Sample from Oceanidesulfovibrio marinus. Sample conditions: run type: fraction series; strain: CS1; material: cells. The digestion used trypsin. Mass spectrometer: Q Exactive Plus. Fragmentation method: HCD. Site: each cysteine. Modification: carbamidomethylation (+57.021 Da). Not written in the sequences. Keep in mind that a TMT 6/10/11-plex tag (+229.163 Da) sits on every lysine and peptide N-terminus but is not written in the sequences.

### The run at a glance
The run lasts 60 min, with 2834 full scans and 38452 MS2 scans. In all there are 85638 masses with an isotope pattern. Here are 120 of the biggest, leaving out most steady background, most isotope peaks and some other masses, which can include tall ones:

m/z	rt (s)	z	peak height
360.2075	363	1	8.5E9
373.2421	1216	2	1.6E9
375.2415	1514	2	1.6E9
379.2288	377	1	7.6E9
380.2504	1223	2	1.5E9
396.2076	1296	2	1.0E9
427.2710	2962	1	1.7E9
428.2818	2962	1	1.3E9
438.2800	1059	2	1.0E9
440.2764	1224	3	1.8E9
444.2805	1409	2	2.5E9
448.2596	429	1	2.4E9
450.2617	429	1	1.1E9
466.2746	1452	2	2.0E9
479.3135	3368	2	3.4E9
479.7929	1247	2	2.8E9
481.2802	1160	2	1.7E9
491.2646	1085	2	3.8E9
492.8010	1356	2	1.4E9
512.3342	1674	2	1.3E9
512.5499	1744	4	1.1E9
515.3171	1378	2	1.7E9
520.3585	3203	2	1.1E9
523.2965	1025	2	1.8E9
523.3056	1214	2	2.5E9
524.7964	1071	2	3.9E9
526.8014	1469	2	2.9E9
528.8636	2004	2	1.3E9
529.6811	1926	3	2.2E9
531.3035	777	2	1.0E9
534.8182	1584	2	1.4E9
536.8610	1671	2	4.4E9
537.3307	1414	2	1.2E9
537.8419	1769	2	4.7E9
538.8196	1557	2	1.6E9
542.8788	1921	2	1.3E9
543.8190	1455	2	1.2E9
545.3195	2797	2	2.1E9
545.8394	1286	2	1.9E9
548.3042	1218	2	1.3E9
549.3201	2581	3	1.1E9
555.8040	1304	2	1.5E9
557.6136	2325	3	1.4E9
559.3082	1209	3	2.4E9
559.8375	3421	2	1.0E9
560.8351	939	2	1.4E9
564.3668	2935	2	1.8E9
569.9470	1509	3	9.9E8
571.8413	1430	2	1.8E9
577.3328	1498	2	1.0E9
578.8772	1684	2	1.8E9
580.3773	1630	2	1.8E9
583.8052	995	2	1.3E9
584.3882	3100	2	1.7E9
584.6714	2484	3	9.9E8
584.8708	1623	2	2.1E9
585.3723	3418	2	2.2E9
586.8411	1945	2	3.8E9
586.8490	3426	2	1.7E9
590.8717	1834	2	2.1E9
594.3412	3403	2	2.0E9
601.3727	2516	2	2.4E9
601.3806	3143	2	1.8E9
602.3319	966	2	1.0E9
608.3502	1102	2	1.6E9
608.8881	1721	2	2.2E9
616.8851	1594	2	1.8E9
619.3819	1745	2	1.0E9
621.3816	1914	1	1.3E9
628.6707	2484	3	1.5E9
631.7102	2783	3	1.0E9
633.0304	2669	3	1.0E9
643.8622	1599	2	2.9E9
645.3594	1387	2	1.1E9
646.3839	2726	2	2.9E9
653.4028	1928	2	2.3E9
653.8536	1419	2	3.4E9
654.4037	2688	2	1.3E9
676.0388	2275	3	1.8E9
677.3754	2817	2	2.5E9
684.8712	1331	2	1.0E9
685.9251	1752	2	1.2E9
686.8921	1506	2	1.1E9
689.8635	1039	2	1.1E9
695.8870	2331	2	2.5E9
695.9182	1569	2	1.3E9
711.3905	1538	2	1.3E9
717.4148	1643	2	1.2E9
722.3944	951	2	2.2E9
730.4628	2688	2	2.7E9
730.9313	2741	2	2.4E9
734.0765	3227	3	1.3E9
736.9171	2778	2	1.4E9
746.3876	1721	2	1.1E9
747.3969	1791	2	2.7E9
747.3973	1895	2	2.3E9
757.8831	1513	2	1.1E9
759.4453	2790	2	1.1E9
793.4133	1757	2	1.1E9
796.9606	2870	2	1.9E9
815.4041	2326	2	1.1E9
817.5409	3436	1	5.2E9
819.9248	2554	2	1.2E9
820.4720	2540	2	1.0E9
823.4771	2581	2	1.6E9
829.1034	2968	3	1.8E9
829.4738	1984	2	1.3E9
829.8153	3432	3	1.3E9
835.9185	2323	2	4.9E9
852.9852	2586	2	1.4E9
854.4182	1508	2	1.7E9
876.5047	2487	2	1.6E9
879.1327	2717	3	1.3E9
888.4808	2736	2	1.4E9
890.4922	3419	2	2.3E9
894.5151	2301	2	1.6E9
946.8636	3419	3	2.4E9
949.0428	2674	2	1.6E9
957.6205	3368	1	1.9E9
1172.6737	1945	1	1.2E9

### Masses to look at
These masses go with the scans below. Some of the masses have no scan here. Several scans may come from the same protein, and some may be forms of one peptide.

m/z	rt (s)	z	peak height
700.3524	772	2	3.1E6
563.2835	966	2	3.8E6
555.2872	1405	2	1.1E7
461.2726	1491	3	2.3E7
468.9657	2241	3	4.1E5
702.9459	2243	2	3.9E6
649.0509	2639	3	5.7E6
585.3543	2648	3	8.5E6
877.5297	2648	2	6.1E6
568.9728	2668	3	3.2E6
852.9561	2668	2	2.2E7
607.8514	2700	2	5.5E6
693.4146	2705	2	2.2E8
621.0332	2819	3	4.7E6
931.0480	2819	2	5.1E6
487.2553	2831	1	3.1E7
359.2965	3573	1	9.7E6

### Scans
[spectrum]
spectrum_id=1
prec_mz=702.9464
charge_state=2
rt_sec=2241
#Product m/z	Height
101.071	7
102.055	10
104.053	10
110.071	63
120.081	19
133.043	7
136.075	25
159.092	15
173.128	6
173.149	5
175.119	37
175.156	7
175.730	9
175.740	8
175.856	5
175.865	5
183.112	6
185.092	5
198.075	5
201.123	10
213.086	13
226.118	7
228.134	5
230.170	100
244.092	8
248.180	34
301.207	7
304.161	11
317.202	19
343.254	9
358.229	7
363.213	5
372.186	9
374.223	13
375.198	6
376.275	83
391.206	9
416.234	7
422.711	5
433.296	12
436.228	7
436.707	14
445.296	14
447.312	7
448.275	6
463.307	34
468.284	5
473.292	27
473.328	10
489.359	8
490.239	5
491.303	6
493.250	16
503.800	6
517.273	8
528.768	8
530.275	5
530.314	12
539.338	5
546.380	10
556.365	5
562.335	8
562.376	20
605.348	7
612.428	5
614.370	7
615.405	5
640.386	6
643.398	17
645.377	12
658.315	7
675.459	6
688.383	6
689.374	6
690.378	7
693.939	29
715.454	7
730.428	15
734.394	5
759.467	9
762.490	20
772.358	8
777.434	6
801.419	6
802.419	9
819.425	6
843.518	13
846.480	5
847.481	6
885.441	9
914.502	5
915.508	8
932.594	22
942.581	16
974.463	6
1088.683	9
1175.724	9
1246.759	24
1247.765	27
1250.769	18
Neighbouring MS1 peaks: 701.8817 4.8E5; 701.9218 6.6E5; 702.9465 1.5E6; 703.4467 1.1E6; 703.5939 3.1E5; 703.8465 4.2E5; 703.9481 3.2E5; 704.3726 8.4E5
Peak assignments:
376.28 → y1
463.31 → y2
562.38 → y3
675.46 → y4
762.49 → y5
932.59 → y7
1088.68 → y9
317.20 → b1
374.22 → b2
473.29 → b3
530.31 → b4
643.40 → b5
730.43 → b6
843.52 → b7
942.58 → b8
445.30 → a3
615.41 → a5
693.94 → precursor-18^2
230.17 → tag ion
Peptide call: SGVGLSIVSK
Confidence: 99%
Protein: LysR family transcriptional regulator (DQK91_15985, A0A6P1ZDB4)

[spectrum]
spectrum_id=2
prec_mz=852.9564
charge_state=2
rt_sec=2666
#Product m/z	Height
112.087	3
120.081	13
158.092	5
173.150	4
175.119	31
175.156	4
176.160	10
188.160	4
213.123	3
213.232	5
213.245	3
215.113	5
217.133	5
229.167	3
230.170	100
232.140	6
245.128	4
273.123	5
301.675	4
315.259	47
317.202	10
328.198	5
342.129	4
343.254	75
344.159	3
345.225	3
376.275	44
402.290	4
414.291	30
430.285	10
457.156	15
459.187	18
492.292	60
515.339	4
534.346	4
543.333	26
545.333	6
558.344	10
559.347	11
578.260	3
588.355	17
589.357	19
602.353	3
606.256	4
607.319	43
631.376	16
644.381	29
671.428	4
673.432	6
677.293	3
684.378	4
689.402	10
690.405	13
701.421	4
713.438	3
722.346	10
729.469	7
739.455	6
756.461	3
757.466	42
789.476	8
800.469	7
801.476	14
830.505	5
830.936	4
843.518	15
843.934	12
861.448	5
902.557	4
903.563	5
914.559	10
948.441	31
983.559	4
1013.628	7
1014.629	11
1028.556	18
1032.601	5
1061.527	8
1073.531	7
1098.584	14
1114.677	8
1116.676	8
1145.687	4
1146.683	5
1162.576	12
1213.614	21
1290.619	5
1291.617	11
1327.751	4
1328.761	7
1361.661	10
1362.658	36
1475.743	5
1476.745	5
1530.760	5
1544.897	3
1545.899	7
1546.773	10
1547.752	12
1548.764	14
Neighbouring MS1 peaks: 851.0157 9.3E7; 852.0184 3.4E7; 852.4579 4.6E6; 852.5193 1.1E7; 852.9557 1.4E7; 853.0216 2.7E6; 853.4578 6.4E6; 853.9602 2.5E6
Peak assignments:
175.12 → y1
232.14 → y2
345.23 → y3
492.29 → y4
607.32 → y5
722.35 → y6
948.44 → y8
1061.53 → y9
1162.58 → y10
1291.62 → y11
1362.66 → y12
343.25 → b1
414.29 → b2
543.33 → b3
644.38 → b4
757.47 → b5
983.56 → b7
1098.58 → b8
1213.61 → b9
158.09 → y1-17
215.11 → y2-17
328.20 → y3-17
739.46 → b5-18
315.26 → a1
515.34 → a3
729.47 → a5
342.13 → int PED
457.16 → int PEDD
112.09 → R-17 immonium
120.08 → F immonium
230.17 → tag ion
Peptide call: IAETLPEDDFLGR
Confidence: 99%
Protein: YgeY family selenium metabolism-linked hydrolase (E8L03_05120, A0ABX6NE59)

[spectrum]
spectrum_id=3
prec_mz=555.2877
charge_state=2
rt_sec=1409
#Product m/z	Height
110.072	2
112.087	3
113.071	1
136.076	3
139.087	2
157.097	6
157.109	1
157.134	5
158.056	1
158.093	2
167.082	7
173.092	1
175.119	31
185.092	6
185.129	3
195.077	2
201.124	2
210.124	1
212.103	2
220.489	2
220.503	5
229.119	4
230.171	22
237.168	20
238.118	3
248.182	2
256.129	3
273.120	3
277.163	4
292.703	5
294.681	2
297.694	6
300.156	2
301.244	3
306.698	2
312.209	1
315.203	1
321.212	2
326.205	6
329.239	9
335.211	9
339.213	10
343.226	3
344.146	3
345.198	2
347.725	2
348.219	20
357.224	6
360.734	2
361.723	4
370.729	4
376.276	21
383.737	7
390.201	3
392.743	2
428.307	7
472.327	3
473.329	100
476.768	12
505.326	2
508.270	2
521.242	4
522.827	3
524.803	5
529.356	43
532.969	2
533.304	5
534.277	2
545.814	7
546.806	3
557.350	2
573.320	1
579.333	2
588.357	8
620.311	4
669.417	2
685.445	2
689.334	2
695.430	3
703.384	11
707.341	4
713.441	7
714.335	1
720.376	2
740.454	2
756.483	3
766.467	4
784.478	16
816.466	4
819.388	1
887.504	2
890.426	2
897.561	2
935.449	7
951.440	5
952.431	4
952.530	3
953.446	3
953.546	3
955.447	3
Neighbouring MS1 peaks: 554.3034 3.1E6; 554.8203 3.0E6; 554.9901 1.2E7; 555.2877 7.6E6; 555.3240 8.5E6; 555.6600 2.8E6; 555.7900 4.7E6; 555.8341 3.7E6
Peak assignments:
175.12 → y1
720.38 → y6
390.20 → b1
521.24 → b2
620.31 → b3
707.34 → b4
935.45 → b6
157.11 → y1-18
158.09 → y1-17
273.12 → y2-17
689.33 → b4-18
112.09 → R-17 immonium
230.17 → tag ion
Peptide call: CMVSLDR
Confidence: 90%
Protein: YgeY family selenium metabolism-linked hydrolase (E8L03_05120, A0ABX6NE59)

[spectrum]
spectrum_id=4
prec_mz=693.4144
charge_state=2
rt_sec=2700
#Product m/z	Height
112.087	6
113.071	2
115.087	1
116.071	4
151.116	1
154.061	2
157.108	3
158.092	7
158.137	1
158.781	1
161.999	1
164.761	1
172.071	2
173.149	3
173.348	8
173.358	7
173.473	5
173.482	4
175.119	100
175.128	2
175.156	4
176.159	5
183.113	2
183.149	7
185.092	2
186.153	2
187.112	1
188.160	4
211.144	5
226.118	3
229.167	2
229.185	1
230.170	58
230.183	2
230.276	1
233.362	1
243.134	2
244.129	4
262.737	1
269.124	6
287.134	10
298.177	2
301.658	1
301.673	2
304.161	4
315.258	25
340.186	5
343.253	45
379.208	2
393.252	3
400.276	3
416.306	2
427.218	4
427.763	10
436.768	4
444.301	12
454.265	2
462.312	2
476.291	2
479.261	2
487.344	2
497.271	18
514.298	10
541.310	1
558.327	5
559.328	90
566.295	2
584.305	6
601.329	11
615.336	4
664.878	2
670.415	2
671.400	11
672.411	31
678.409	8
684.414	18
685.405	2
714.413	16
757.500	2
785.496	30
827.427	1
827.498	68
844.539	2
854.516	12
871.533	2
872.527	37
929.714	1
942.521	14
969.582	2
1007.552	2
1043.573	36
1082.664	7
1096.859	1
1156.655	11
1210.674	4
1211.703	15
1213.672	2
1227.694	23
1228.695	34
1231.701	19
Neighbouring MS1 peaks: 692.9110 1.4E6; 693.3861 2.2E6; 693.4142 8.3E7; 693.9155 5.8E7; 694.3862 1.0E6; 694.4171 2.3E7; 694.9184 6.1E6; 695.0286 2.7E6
Peak assignments:
175.12 → y1
304.16 → y2
514.30 → y4
601.33 → y5
714.41 → y6
827.50 → y7
942.52 → y8
1043.57 → y9
343.25 → b1
444.30 → b2
559.33 → b3
672.41 → b4
785.50 → b5
872.53 → b6
969.58 → b7
1082.66 → b8
1211.70 → b9
157.11 → y1-18
158.09 → y1-17
287.13 → y2-17
497.27 → y4-17
584.31 → y5-17
854.52 → b6-18
315.26 → a1
416.31 → a2
757.50 → a5
684.41 → precursor-18^2
183.15 → int PI-28
185.09 → int SP
211.14 → int PI
243.13 → int IE
298.18 → int ISP
340.19 → int PIE
427.22 → int SPIE
112.09 → R-17 immonium
230.17 → tag ion
Peptide call: LTDIISPIER
Confidence: 99%
Protein: Flagellar motor switch protein FliN (fliN, A0A6P1ZJV5)

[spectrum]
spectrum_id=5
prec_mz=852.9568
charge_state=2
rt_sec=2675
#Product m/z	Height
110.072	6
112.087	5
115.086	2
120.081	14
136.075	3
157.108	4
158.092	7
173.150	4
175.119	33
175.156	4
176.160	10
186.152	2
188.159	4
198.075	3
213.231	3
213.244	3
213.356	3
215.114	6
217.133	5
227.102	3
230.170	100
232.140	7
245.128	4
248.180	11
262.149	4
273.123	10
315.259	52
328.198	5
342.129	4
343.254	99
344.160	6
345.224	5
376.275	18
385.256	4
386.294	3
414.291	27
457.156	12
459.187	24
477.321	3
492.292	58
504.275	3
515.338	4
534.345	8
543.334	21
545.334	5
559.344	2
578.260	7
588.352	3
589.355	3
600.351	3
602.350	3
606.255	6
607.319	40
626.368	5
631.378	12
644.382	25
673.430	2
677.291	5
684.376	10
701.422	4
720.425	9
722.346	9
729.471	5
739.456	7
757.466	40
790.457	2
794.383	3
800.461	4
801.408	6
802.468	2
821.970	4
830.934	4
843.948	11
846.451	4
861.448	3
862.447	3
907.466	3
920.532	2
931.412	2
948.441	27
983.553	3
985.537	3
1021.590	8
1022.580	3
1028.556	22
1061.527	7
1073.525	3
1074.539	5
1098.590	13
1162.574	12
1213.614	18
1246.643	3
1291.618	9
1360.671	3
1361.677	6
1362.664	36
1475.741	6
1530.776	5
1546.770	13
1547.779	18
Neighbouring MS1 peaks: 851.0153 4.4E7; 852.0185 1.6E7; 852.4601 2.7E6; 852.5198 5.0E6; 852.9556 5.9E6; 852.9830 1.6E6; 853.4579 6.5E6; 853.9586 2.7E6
The same precursor as scan 2 and at about the same time. Recurring here: that scan's y4, y5, y6, y8, y9, y10, y11 and y12.
Peak assignments:
175.12 → y1
232.14 → y2
345.22 → y3
492.29 → y4
607.32 → y5
722.35 → y6
948.44 → y8
1061.53 → y9
1162.57 → y10
1291.62 → y11
1362.66 → y12
343.25 → b1
414.29 → b2
543.33 → b3
644.38 → b4
757.47 → b5
983.55 → b7
1098.59 → b8
1213.61 → b9
1360.67 → b10
1530.78 → b12
157.11 → y1-18
158.09 → y1-17
215.11 → y2-17
328.20 → y3-17
931.41 → y8-17
626.37 → b4-18
739.46 → b5-18
315.26 → a1
386.29 → a2
515.34 → a3
729.47 → a5
843.95 → precursor-18^2
227.10 → int PE
342.13 → int PED
457.16 → int PEDD
112.09 → R-17 immonium
120.08 → F immonium
230.17 → tag ion
Peptide call: IAETLPEDDFLGR
Confidence: 99%
Protein: YgeY family selenium metabolism-linked hydrolase (E8L03_05120, A0ABX6NE59)

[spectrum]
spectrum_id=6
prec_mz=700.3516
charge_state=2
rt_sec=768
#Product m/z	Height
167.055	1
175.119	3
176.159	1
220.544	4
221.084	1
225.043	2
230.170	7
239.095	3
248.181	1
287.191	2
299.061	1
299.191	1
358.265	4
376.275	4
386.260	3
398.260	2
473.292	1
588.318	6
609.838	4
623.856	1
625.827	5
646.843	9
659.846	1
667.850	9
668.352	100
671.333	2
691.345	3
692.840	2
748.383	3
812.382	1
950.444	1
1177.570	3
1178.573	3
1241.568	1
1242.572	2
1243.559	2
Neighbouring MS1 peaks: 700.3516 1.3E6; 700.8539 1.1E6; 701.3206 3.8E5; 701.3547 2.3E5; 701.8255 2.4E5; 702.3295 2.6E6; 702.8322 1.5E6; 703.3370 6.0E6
Peak assignments:
376.28 → y1
812.38 → y4
287.19 → b1
386.26 → b2
473.29 → b3
588.32 → b4
748.38 → y4-64
950.44 → y6-64
358.27 → a2
668.35 → precursor-64^2
691.35 → precursor-18^2
230.17 → tag ion
Peptide call: GVSDM[Oxidation]CEK
Confidence: 90%
Protein: YgeY family selenium metabolism-linked hydrolase (E8L03_05120, A0ABX6NE59)

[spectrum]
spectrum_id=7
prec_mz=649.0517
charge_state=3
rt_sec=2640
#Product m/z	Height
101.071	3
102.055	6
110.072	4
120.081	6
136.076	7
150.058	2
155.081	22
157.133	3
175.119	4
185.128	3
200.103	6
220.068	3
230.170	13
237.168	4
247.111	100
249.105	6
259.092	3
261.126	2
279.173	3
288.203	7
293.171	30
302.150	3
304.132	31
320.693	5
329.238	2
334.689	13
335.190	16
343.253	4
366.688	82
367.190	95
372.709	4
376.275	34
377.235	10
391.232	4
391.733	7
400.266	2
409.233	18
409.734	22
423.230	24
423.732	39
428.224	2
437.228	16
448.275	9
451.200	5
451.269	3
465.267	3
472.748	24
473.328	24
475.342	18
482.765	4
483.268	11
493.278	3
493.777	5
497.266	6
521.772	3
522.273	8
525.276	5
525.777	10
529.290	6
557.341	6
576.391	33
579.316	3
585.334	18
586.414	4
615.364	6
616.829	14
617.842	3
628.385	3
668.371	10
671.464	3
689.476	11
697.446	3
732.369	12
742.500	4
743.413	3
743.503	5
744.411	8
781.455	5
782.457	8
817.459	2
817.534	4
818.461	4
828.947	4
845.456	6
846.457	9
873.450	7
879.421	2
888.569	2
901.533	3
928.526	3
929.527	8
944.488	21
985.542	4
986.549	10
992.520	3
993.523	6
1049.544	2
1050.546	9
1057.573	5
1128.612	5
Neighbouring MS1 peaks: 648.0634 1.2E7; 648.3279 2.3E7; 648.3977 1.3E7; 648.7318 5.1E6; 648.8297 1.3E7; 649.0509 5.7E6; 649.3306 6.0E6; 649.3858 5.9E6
Peak assignments:
376.28 → y1
475.34 → y2
576.39 → y3
689.48 → y4
817.53 → y5
888.57 → y6
343.25 → b1
615.36 → b4
744.41 → b5
873.45 → b6
944.49 → b7
1057.57 → b8
1128.61 → b9
671.46 → y4-18
400.27 → y5-18^2
845.46 → a6
101.07 → Q immonium
102.06 → E immonium
230.17 → tag ion
Peptide call: ISGQEEALAQLTVK
Confidence: 90%
Protein: YgeY family selenium metabolism-linked hydrolase (E8L03_05120, A0ABX6NE59)

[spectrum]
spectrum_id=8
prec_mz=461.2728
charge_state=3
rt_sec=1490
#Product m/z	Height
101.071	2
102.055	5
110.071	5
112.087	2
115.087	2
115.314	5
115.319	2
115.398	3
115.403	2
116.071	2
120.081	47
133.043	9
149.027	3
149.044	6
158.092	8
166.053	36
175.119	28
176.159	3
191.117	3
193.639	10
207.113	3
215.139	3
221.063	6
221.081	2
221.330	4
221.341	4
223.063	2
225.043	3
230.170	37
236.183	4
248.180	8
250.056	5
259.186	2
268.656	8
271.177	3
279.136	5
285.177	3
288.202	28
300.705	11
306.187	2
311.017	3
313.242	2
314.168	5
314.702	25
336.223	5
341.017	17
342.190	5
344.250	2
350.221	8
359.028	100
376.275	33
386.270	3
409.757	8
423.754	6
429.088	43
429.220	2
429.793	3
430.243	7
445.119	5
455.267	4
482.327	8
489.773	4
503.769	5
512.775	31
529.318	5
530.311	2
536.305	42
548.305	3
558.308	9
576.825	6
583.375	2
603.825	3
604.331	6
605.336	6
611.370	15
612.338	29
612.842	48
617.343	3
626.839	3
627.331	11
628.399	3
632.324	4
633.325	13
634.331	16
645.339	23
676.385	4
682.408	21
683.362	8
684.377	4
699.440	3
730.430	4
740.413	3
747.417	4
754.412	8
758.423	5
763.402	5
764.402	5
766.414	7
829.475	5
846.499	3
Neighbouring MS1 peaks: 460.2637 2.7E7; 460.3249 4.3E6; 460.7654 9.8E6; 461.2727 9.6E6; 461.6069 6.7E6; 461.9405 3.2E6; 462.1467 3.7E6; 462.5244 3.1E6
Peak assignments:
376.28 → y1
536.31 → y2
268.66 → y2^2
342.19 → y3^2
754.41 → y4
386.27 → b1
193.64 → b1^2
628.40 → b3
314.70 → b3^2
699.44 → b4
350.22 → b4^2
846.50 → b5
423.75 → b5^2
503.77 → b6^2
482.33 → b2-17
611.37 → b3-17
306.19 → b3-17^2
682.41 → b4-17
829.48 → b5-17
455.27 → precursor-18^3
314.17 → int LEA
102.06 → E immonium
112.09 → R-17 immonium
120.08 → F immonium
133.04 → C(cam) immonium
230.17 → tag ion
Peptide call: RLEAFCK
Confidence: 98%
Protein: LysR family transcriptional regulator (DQK91_15985, A0A6P1ZDB4)

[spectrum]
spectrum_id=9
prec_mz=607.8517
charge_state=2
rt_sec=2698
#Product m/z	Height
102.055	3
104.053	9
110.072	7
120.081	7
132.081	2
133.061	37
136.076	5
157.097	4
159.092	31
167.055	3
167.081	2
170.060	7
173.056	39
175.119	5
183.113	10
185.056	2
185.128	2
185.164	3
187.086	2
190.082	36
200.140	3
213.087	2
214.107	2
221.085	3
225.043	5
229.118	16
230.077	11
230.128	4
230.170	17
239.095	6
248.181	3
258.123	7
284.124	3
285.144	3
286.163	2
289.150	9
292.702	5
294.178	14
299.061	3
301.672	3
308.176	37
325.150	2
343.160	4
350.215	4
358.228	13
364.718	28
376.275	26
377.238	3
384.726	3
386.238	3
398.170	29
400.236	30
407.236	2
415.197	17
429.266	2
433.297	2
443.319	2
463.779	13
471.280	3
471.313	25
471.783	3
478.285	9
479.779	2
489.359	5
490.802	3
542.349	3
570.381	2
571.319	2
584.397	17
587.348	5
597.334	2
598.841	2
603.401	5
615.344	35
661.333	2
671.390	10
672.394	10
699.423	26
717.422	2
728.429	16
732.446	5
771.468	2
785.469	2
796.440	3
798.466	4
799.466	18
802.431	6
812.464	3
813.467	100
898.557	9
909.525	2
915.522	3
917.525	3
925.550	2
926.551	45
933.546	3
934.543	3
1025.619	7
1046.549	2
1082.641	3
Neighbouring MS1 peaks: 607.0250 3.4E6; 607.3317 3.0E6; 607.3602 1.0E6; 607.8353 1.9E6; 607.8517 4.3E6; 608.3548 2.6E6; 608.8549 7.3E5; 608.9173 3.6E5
Peak assignments:
133.06 → y1
190.08 → y2
289.15 → y3
358.23 → b1
471.31 → b2
584.40 → b3
699.42 → b4
813.47 → b5
926.55 → b6
1025.62 → b7
1082.64 → b8
173.06 → y2-17
796.44 → b5-17
909.53 → b6-17
443.32 → a2
785.47 → a5
898.56 → a6
598.84 → precursor-18^2
343.16 → int LDN
230.17 → tag ion
Peptide call: QILDNLVGN
Confidence: 99%
Protein: histidine kinase (E8L03_18350, A0ABX6NJB0)

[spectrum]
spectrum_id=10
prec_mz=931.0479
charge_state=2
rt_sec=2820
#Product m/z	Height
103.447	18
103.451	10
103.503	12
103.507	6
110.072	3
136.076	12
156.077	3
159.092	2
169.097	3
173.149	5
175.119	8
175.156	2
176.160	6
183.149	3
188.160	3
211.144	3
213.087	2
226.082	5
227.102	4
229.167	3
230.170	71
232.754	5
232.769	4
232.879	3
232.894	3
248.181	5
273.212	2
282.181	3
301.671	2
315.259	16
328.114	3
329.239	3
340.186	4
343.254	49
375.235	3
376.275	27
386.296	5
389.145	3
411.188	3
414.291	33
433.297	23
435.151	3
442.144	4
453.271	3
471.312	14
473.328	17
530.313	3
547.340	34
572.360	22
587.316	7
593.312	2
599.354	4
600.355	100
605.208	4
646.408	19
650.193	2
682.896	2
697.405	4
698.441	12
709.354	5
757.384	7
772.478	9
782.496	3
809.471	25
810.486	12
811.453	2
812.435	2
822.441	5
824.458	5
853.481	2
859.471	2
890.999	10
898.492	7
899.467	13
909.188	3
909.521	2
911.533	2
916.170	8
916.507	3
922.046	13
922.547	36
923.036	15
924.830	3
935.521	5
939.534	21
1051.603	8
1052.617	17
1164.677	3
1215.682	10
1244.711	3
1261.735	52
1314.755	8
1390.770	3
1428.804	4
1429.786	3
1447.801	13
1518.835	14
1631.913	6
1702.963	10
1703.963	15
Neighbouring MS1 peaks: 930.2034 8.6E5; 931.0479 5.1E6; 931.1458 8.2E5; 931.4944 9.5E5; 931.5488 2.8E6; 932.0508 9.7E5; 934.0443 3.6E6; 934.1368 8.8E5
Peak assignments:
376.28 → y1
433.30 → y2
547.34 → y3
646.41 → y4
809.47 → y5
922.55 → y6
1051.60 → y7
1164.68 → y8
1261.74 → y9
1390.77 → y10
1447.80 → y11
1518.84 → y12
343.25 → b1
414.29 → b2
471.31 → b3
600.36 → b4
697.41 → b5
810.49 → b6
939.53 → b7
1052.62 → b8
1215.68 → b9
1314.76 → b10
1428.80 → b11
530.31 → y3-17
453.27 → y6-17^2
1244.71 → y9-17
1429.79 → y11-18
315.26 → a1
386.30 → a2
572.36 → a4
782.50 → a6
911.53 → a7
922.05 → precursor-18^2
183.15 → int PL-28
211.14 → int PL
227.10 → int EP
340.19 → int EPL
136.08 → Y immonium
230.17 → tag ion
Peptide call: LAGEPLEIYVNGK
Confidence: 99%
Protein: Flagellar motor switch protein FliN (fliN, A0A6P1ZJV5)

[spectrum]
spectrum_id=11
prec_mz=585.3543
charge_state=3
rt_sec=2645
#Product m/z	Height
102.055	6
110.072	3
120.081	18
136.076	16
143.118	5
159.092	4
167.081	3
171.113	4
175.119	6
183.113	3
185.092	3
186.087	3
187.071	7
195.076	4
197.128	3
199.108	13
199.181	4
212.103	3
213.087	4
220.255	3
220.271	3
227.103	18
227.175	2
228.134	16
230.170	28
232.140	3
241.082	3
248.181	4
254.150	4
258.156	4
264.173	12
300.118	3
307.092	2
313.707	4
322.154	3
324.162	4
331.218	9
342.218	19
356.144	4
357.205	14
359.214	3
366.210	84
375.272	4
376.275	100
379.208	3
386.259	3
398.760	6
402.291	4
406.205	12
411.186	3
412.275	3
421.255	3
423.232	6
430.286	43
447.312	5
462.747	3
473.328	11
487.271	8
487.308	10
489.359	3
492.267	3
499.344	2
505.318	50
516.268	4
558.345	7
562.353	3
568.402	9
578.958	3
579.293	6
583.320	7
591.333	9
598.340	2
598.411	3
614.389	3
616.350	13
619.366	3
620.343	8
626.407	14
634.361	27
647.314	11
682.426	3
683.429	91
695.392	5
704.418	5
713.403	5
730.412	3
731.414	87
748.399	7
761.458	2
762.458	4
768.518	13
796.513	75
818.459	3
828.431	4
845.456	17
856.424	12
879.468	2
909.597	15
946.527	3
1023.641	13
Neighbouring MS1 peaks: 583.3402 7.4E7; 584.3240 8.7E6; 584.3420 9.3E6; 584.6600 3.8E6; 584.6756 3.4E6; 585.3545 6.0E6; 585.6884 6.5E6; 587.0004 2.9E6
Peak assignments:
376.28 → y1
505.32 → y2
634.36 → y3
731.41 → y4
366.21 → y4^2
845.46 → y5
423.23 → y5^2
331.22 → b1
430.29 → b2
626.41 → b4
683.43 → b5
796.51 → b6
909.60 → b7
1023.64 → b8
487.31 → y2-18
616.35 → y3-18
713.40 → y4-18
357.21 → y4-18^2
828.43 → y5-17
412.28 → b2-18
402.29 → a2
499.34 → a3
598.41 → a4
768.52 → a6
143.12 → int GL-28
171.11 → int GL
197.13 → int VP
199.11 → int PE-28
199.18 → int LL-28
212.10 → int NP
227.10 → int PE
227.18 → int LL
228.13 → int LN
254.15 → int PVG
356.14 → int PEE
102.06 → E immonium
230.17 → tag ion
Peptide call: TVPVGLLNPEEK
Confidence: 99%
Protein: histidine kinase (E8L03_18350, A0ABX6NJB0)

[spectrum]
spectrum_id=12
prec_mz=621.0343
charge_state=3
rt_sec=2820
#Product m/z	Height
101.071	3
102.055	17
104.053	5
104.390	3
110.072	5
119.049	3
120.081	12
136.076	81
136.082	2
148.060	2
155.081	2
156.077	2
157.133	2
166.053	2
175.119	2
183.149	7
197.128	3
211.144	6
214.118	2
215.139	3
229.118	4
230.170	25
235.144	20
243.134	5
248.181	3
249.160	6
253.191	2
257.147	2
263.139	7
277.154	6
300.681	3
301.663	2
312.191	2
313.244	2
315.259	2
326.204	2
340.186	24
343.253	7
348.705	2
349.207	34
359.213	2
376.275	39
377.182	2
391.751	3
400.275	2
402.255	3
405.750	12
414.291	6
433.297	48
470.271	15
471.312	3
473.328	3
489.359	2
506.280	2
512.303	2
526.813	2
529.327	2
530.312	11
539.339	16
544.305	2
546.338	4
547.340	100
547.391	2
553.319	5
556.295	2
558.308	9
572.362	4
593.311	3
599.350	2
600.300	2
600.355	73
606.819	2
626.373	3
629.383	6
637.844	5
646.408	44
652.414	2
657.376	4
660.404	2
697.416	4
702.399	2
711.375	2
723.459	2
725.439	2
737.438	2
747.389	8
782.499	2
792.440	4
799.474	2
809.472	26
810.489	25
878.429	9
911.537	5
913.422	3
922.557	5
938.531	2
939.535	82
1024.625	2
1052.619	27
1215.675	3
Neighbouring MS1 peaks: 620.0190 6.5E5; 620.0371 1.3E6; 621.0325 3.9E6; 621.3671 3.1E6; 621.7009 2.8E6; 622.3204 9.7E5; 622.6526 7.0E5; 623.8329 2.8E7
Same neutral mass as scan 10, at another charge and at about the same time. Shared peaks include that scan's b8, b9, y1, y2, y3, y4, y5 and y6.
Peak assignments:
376.28 → y1
433.30 → y2
547.34 → y3
646.41 → y4
809.47 → y5
922.56 → y6
343.25 → b1
414.29 → b2
471.31 → b3
600.36 → b4
810.49 → b6
939.54 → b7
1052.62 → b8
1215.68 → b9
529.33 → y3-18
530.31 → y3-17
629.38 → y4-17
792.44 → y5-17
315.26 → a1
572.36 → a4
782.50 → a6
911.54 → a7
1024.63 → a8
183.15 → int PL-28
211.14 → int PL
214.12 → int VN
215.14 → int LE-28
235.14 → int YV-28
243.13 → int LE
249.16 → int IY-28
263.14 → int YV
277.15 → int IY
340.19 → int EPL
377.18 → int YVN
102.06 → E immonium
136.08 → Y immonium
230.17 → tag ion
Peptide call: LAGEPLEIYVNGK
Confidence: 99%
Protein: Flagellar motor switch protein FliN (fliN, A0A6P1ZJV5)

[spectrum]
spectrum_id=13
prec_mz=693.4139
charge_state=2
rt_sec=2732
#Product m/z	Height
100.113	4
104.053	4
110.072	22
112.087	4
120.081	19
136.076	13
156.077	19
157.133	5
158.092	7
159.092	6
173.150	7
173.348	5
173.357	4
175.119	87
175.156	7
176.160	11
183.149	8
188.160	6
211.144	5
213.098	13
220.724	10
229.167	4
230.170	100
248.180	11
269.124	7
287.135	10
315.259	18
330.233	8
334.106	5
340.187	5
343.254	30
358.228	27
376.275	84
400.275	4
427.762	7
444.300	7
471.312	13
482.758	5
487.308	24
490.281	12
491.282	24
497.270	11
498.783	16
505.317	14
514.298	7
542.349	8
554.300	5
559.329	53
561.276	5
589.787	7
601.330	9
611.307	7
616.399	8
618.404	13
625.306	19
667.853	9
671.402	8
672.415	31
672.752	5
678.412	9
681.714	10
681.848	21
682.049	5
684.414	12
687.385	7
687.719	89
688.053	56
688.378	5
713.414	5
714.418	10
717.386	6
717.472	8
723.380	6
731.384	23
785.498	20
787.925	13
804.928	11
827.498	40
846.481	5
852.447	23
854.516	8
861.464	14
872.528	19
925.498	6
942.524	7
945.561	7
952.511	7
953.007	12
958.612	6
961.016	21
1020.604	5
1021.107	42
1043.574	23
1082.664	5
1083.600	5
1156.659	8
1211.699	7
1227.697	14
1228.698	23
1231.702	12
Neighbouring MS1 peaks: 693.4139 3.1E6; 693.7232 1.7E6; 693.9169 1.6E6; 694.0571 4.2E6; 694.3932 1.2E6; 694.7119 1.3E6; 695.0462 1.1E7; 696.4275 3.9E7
Same precursor as scan 4. Recurring here: that scan's b9, y1, y4, y5, y6, y7, y8 and y9.
Peak assignments:
175.12 → y1
514.30 → y4
601.33 → y5
714.42 → y6
827.50 → y7
942.52 → y8
1043.57 → y9
343.25 → b1
444.30 → b2
559.33 → b3
672.42 → b4
785.50 → b5
872.53 → b6
1082.66 → b8
1211.70 → b9
158.09 → y1-17
287.14 → y2-17
497.27 → y4-17
925.50 → y8-17
854.52 → b6-18
315.26 → a1
684.41 → precursor-18^2
340.19 → int PIE
112.09 → R-17 immonium
230.17 → tag ion
Peptide call: LTDIISPIER
Confidence: 99%
Protein: Flagellar motor switch protein FliN (fliN, A0A6P1ZJV5)

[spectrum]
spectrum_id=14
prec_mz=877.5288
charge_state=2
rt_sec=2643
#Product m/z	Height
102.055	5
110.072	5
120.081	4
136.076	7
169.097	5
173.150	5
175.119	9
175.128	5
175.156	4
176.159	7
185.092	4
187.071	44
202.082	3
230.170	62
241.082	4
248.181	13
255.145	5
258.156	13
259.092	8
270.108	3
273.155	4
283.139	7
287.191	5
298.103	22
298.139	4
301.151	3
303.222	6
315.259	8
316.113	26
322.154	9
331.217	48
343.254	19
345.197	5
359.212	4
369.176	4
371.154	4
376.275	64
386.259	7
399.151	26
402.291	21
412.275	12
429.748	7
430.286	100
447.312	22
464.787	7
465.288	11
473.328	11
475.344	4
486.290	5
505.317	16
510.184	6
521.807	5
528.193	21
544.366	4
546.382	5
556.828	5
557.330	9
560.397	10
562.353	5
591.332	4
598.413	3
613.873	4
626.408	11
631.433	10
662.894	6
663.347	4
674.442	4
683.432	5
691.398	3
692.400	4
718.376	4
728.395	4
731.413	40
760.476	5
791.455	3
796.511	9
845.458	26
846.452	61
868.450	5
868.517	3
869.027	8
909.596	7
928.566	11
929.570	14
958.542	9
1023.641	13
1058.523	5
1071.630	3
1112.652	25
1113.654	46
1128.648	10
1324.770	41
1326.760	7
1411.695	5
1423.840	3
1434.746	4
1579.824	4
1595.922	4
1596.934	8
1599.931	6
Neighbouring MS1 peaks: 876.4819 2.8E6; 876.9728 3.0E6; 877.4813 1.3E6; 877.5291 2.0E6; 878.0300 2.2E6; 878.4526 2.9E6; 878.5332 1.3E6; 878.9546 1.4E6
The same neutral mass as scan 11, in a different charge state and at about the same time. Shared peaks include scan 11's b5, b6, b7, b8, y1, y2, y4 and y5.
Peak assignments:
376.28 → y1
505.32 → y2
731.41 → y4
845.46 → y5
958.54 → y6
1071.63 → y7
1128.65 → y8
1324.77 → y10
662.89 → y10^2
1423.84 → y11
331.22 → b1
430.29 → b2
626.41 → b4
683.43 → b5
796.51 → b6
909.60 → b7
1023.64 → b8
412.28 → b2-18
303.22 → a1
402.29 → a2
598.41 → a4
868.52 → precursor-18^2
102.06 → E immonium
230.17 → tag ion
Peptide call: TVPVGLLNPEEK
Confidence: 99%
Protein: histidine kinase (E8L03_18350, A0ABX6NJB0)

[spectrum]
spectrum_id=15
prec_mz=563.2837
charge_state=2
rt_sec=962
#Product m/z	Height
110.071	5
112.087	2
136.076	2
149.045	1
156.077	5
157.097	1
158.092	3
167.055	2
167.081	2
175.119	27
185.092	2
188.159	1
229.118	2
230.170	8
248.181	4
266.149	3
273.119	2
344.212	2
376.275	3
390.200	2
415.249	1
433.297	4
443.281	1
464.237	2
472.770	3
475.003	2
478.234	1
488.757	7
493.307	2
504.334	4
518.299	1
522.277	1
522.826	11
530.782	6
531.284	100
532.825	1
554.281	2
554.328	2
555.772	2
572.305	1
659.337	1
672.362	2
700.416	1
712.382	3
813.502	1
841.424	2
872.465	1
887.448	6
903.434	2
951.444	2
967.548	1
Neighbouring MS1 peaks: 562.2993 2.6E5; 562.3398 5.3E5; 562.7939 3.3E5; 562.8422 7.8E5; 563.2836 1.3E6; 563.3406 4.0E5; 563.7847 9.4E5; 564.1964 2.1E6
Against scan 3, this peptide measures about 15.99 Da heavier. Shared peaks include scan 3's b1 and y1. Moved by the same mass: that scan's b6 to 951.44.
Peak assignments:
175.12 → y1
390.20 → b1
951.44 → b6
158.09 → y1-17
273.12 → y2-17
572.31 → y5-17
659.34 → b4-64
887.45 → b6-64
531.28 → precursor-64^2
554.28 → precursor-18^2
112.09 → R-17 immonium
230.17 → tag ion
Peptide call: CM[Oxidation]VSLDR
Confidence: 90%
Protein: YgeY family selenium metabolism-linked hydrolase (E8L03_05120, A0ABX6NE59)

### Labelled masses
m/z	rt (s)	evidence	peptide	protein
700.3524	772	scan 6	GVSDM[Oxidation]CEK	YgeY family selenium metabolism-linked hydrolase (A0ABX6NE59)
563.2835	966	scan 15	CM[Oxidation]VSLDR	YgeY family selenium metabolism-linked hydrolase (A0ABX6NE59)
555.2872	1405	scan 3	CMVSLDR	YgeY family selenium metabolism-linked hydrolase (A0ABX6NE59)
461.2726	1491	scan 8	RLEAFCK	LysR family transcriptional regulator (A0A6P1ZDB4)
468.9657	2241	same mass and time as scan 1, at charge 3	SGVGLSIVSK	LysR family transcriptional regulator (A0A6P1ZDB4)
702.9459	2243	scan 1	SGVGLSIVSK	LysR family transcriptional regulator (A0A6P1ZDB4)
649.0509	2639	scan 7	ISGQEEALAQLTVK	YgeY family selenium metabolism-linked hydrolase (A0ABX6NE59)
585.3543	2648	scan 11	TVPVGLLNPEEK	histidine kinase (A0ABX6NJB0)
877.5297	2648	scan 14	TVPVGLLNPEEK	histidine kinase (A0ABX6NJB0)
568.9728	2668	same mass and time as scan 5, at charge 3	IAETLPEDDFLGR	YgeY family selenium metabolism-linked hydrolase (A0ABX6NE59)
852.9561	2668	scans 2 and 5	IAETLPEDDFLGR	YgeY family selenium metabolism-linked hydrolase (A0ABX6NE59)
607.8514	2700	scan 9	QILDNLVGN	histidine kinase (A0ABX6NJB0)
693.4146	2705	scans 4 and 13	LTDIISPIER	fliN
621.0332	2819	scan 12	LAGEPLEIYVNGK	fliN
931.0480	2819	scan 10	LAGEPLEIYVNGK	fliN
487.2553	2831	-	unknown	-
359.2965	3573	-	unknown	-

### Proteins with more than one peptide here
- Scans 1 and 8: 2 peptides of LysR family transcriptional regulator (DQK91_15985, A0A6P1ZDB4). These scans cover residues 5-11 and 235-244 of its 310 residues.
- Scans 2, 3, 5, 6, 7 and 15: 4 peptides of YgeY family selenium metabolism-linked hydrolase (E8L03_05120, A0ABX6NE59). These scans cover residues 29-42, 225-237, 259-265 and 310-317 of its 406 residues.
- Scans 4, 10, 12 and 13: 2 peptides of Flagellar motor switch protein FliN (fliN, A0A6P1ZJV5). These scans cover residues 152-164 and 182-191 of its 196 residues.
- Scans 9, 11 and 14: 2 peptides of histidine kinase (E8L03_18350, A0ABX6NJB0). These scans cover residues 574-582 and 681-692 of its 983 residues.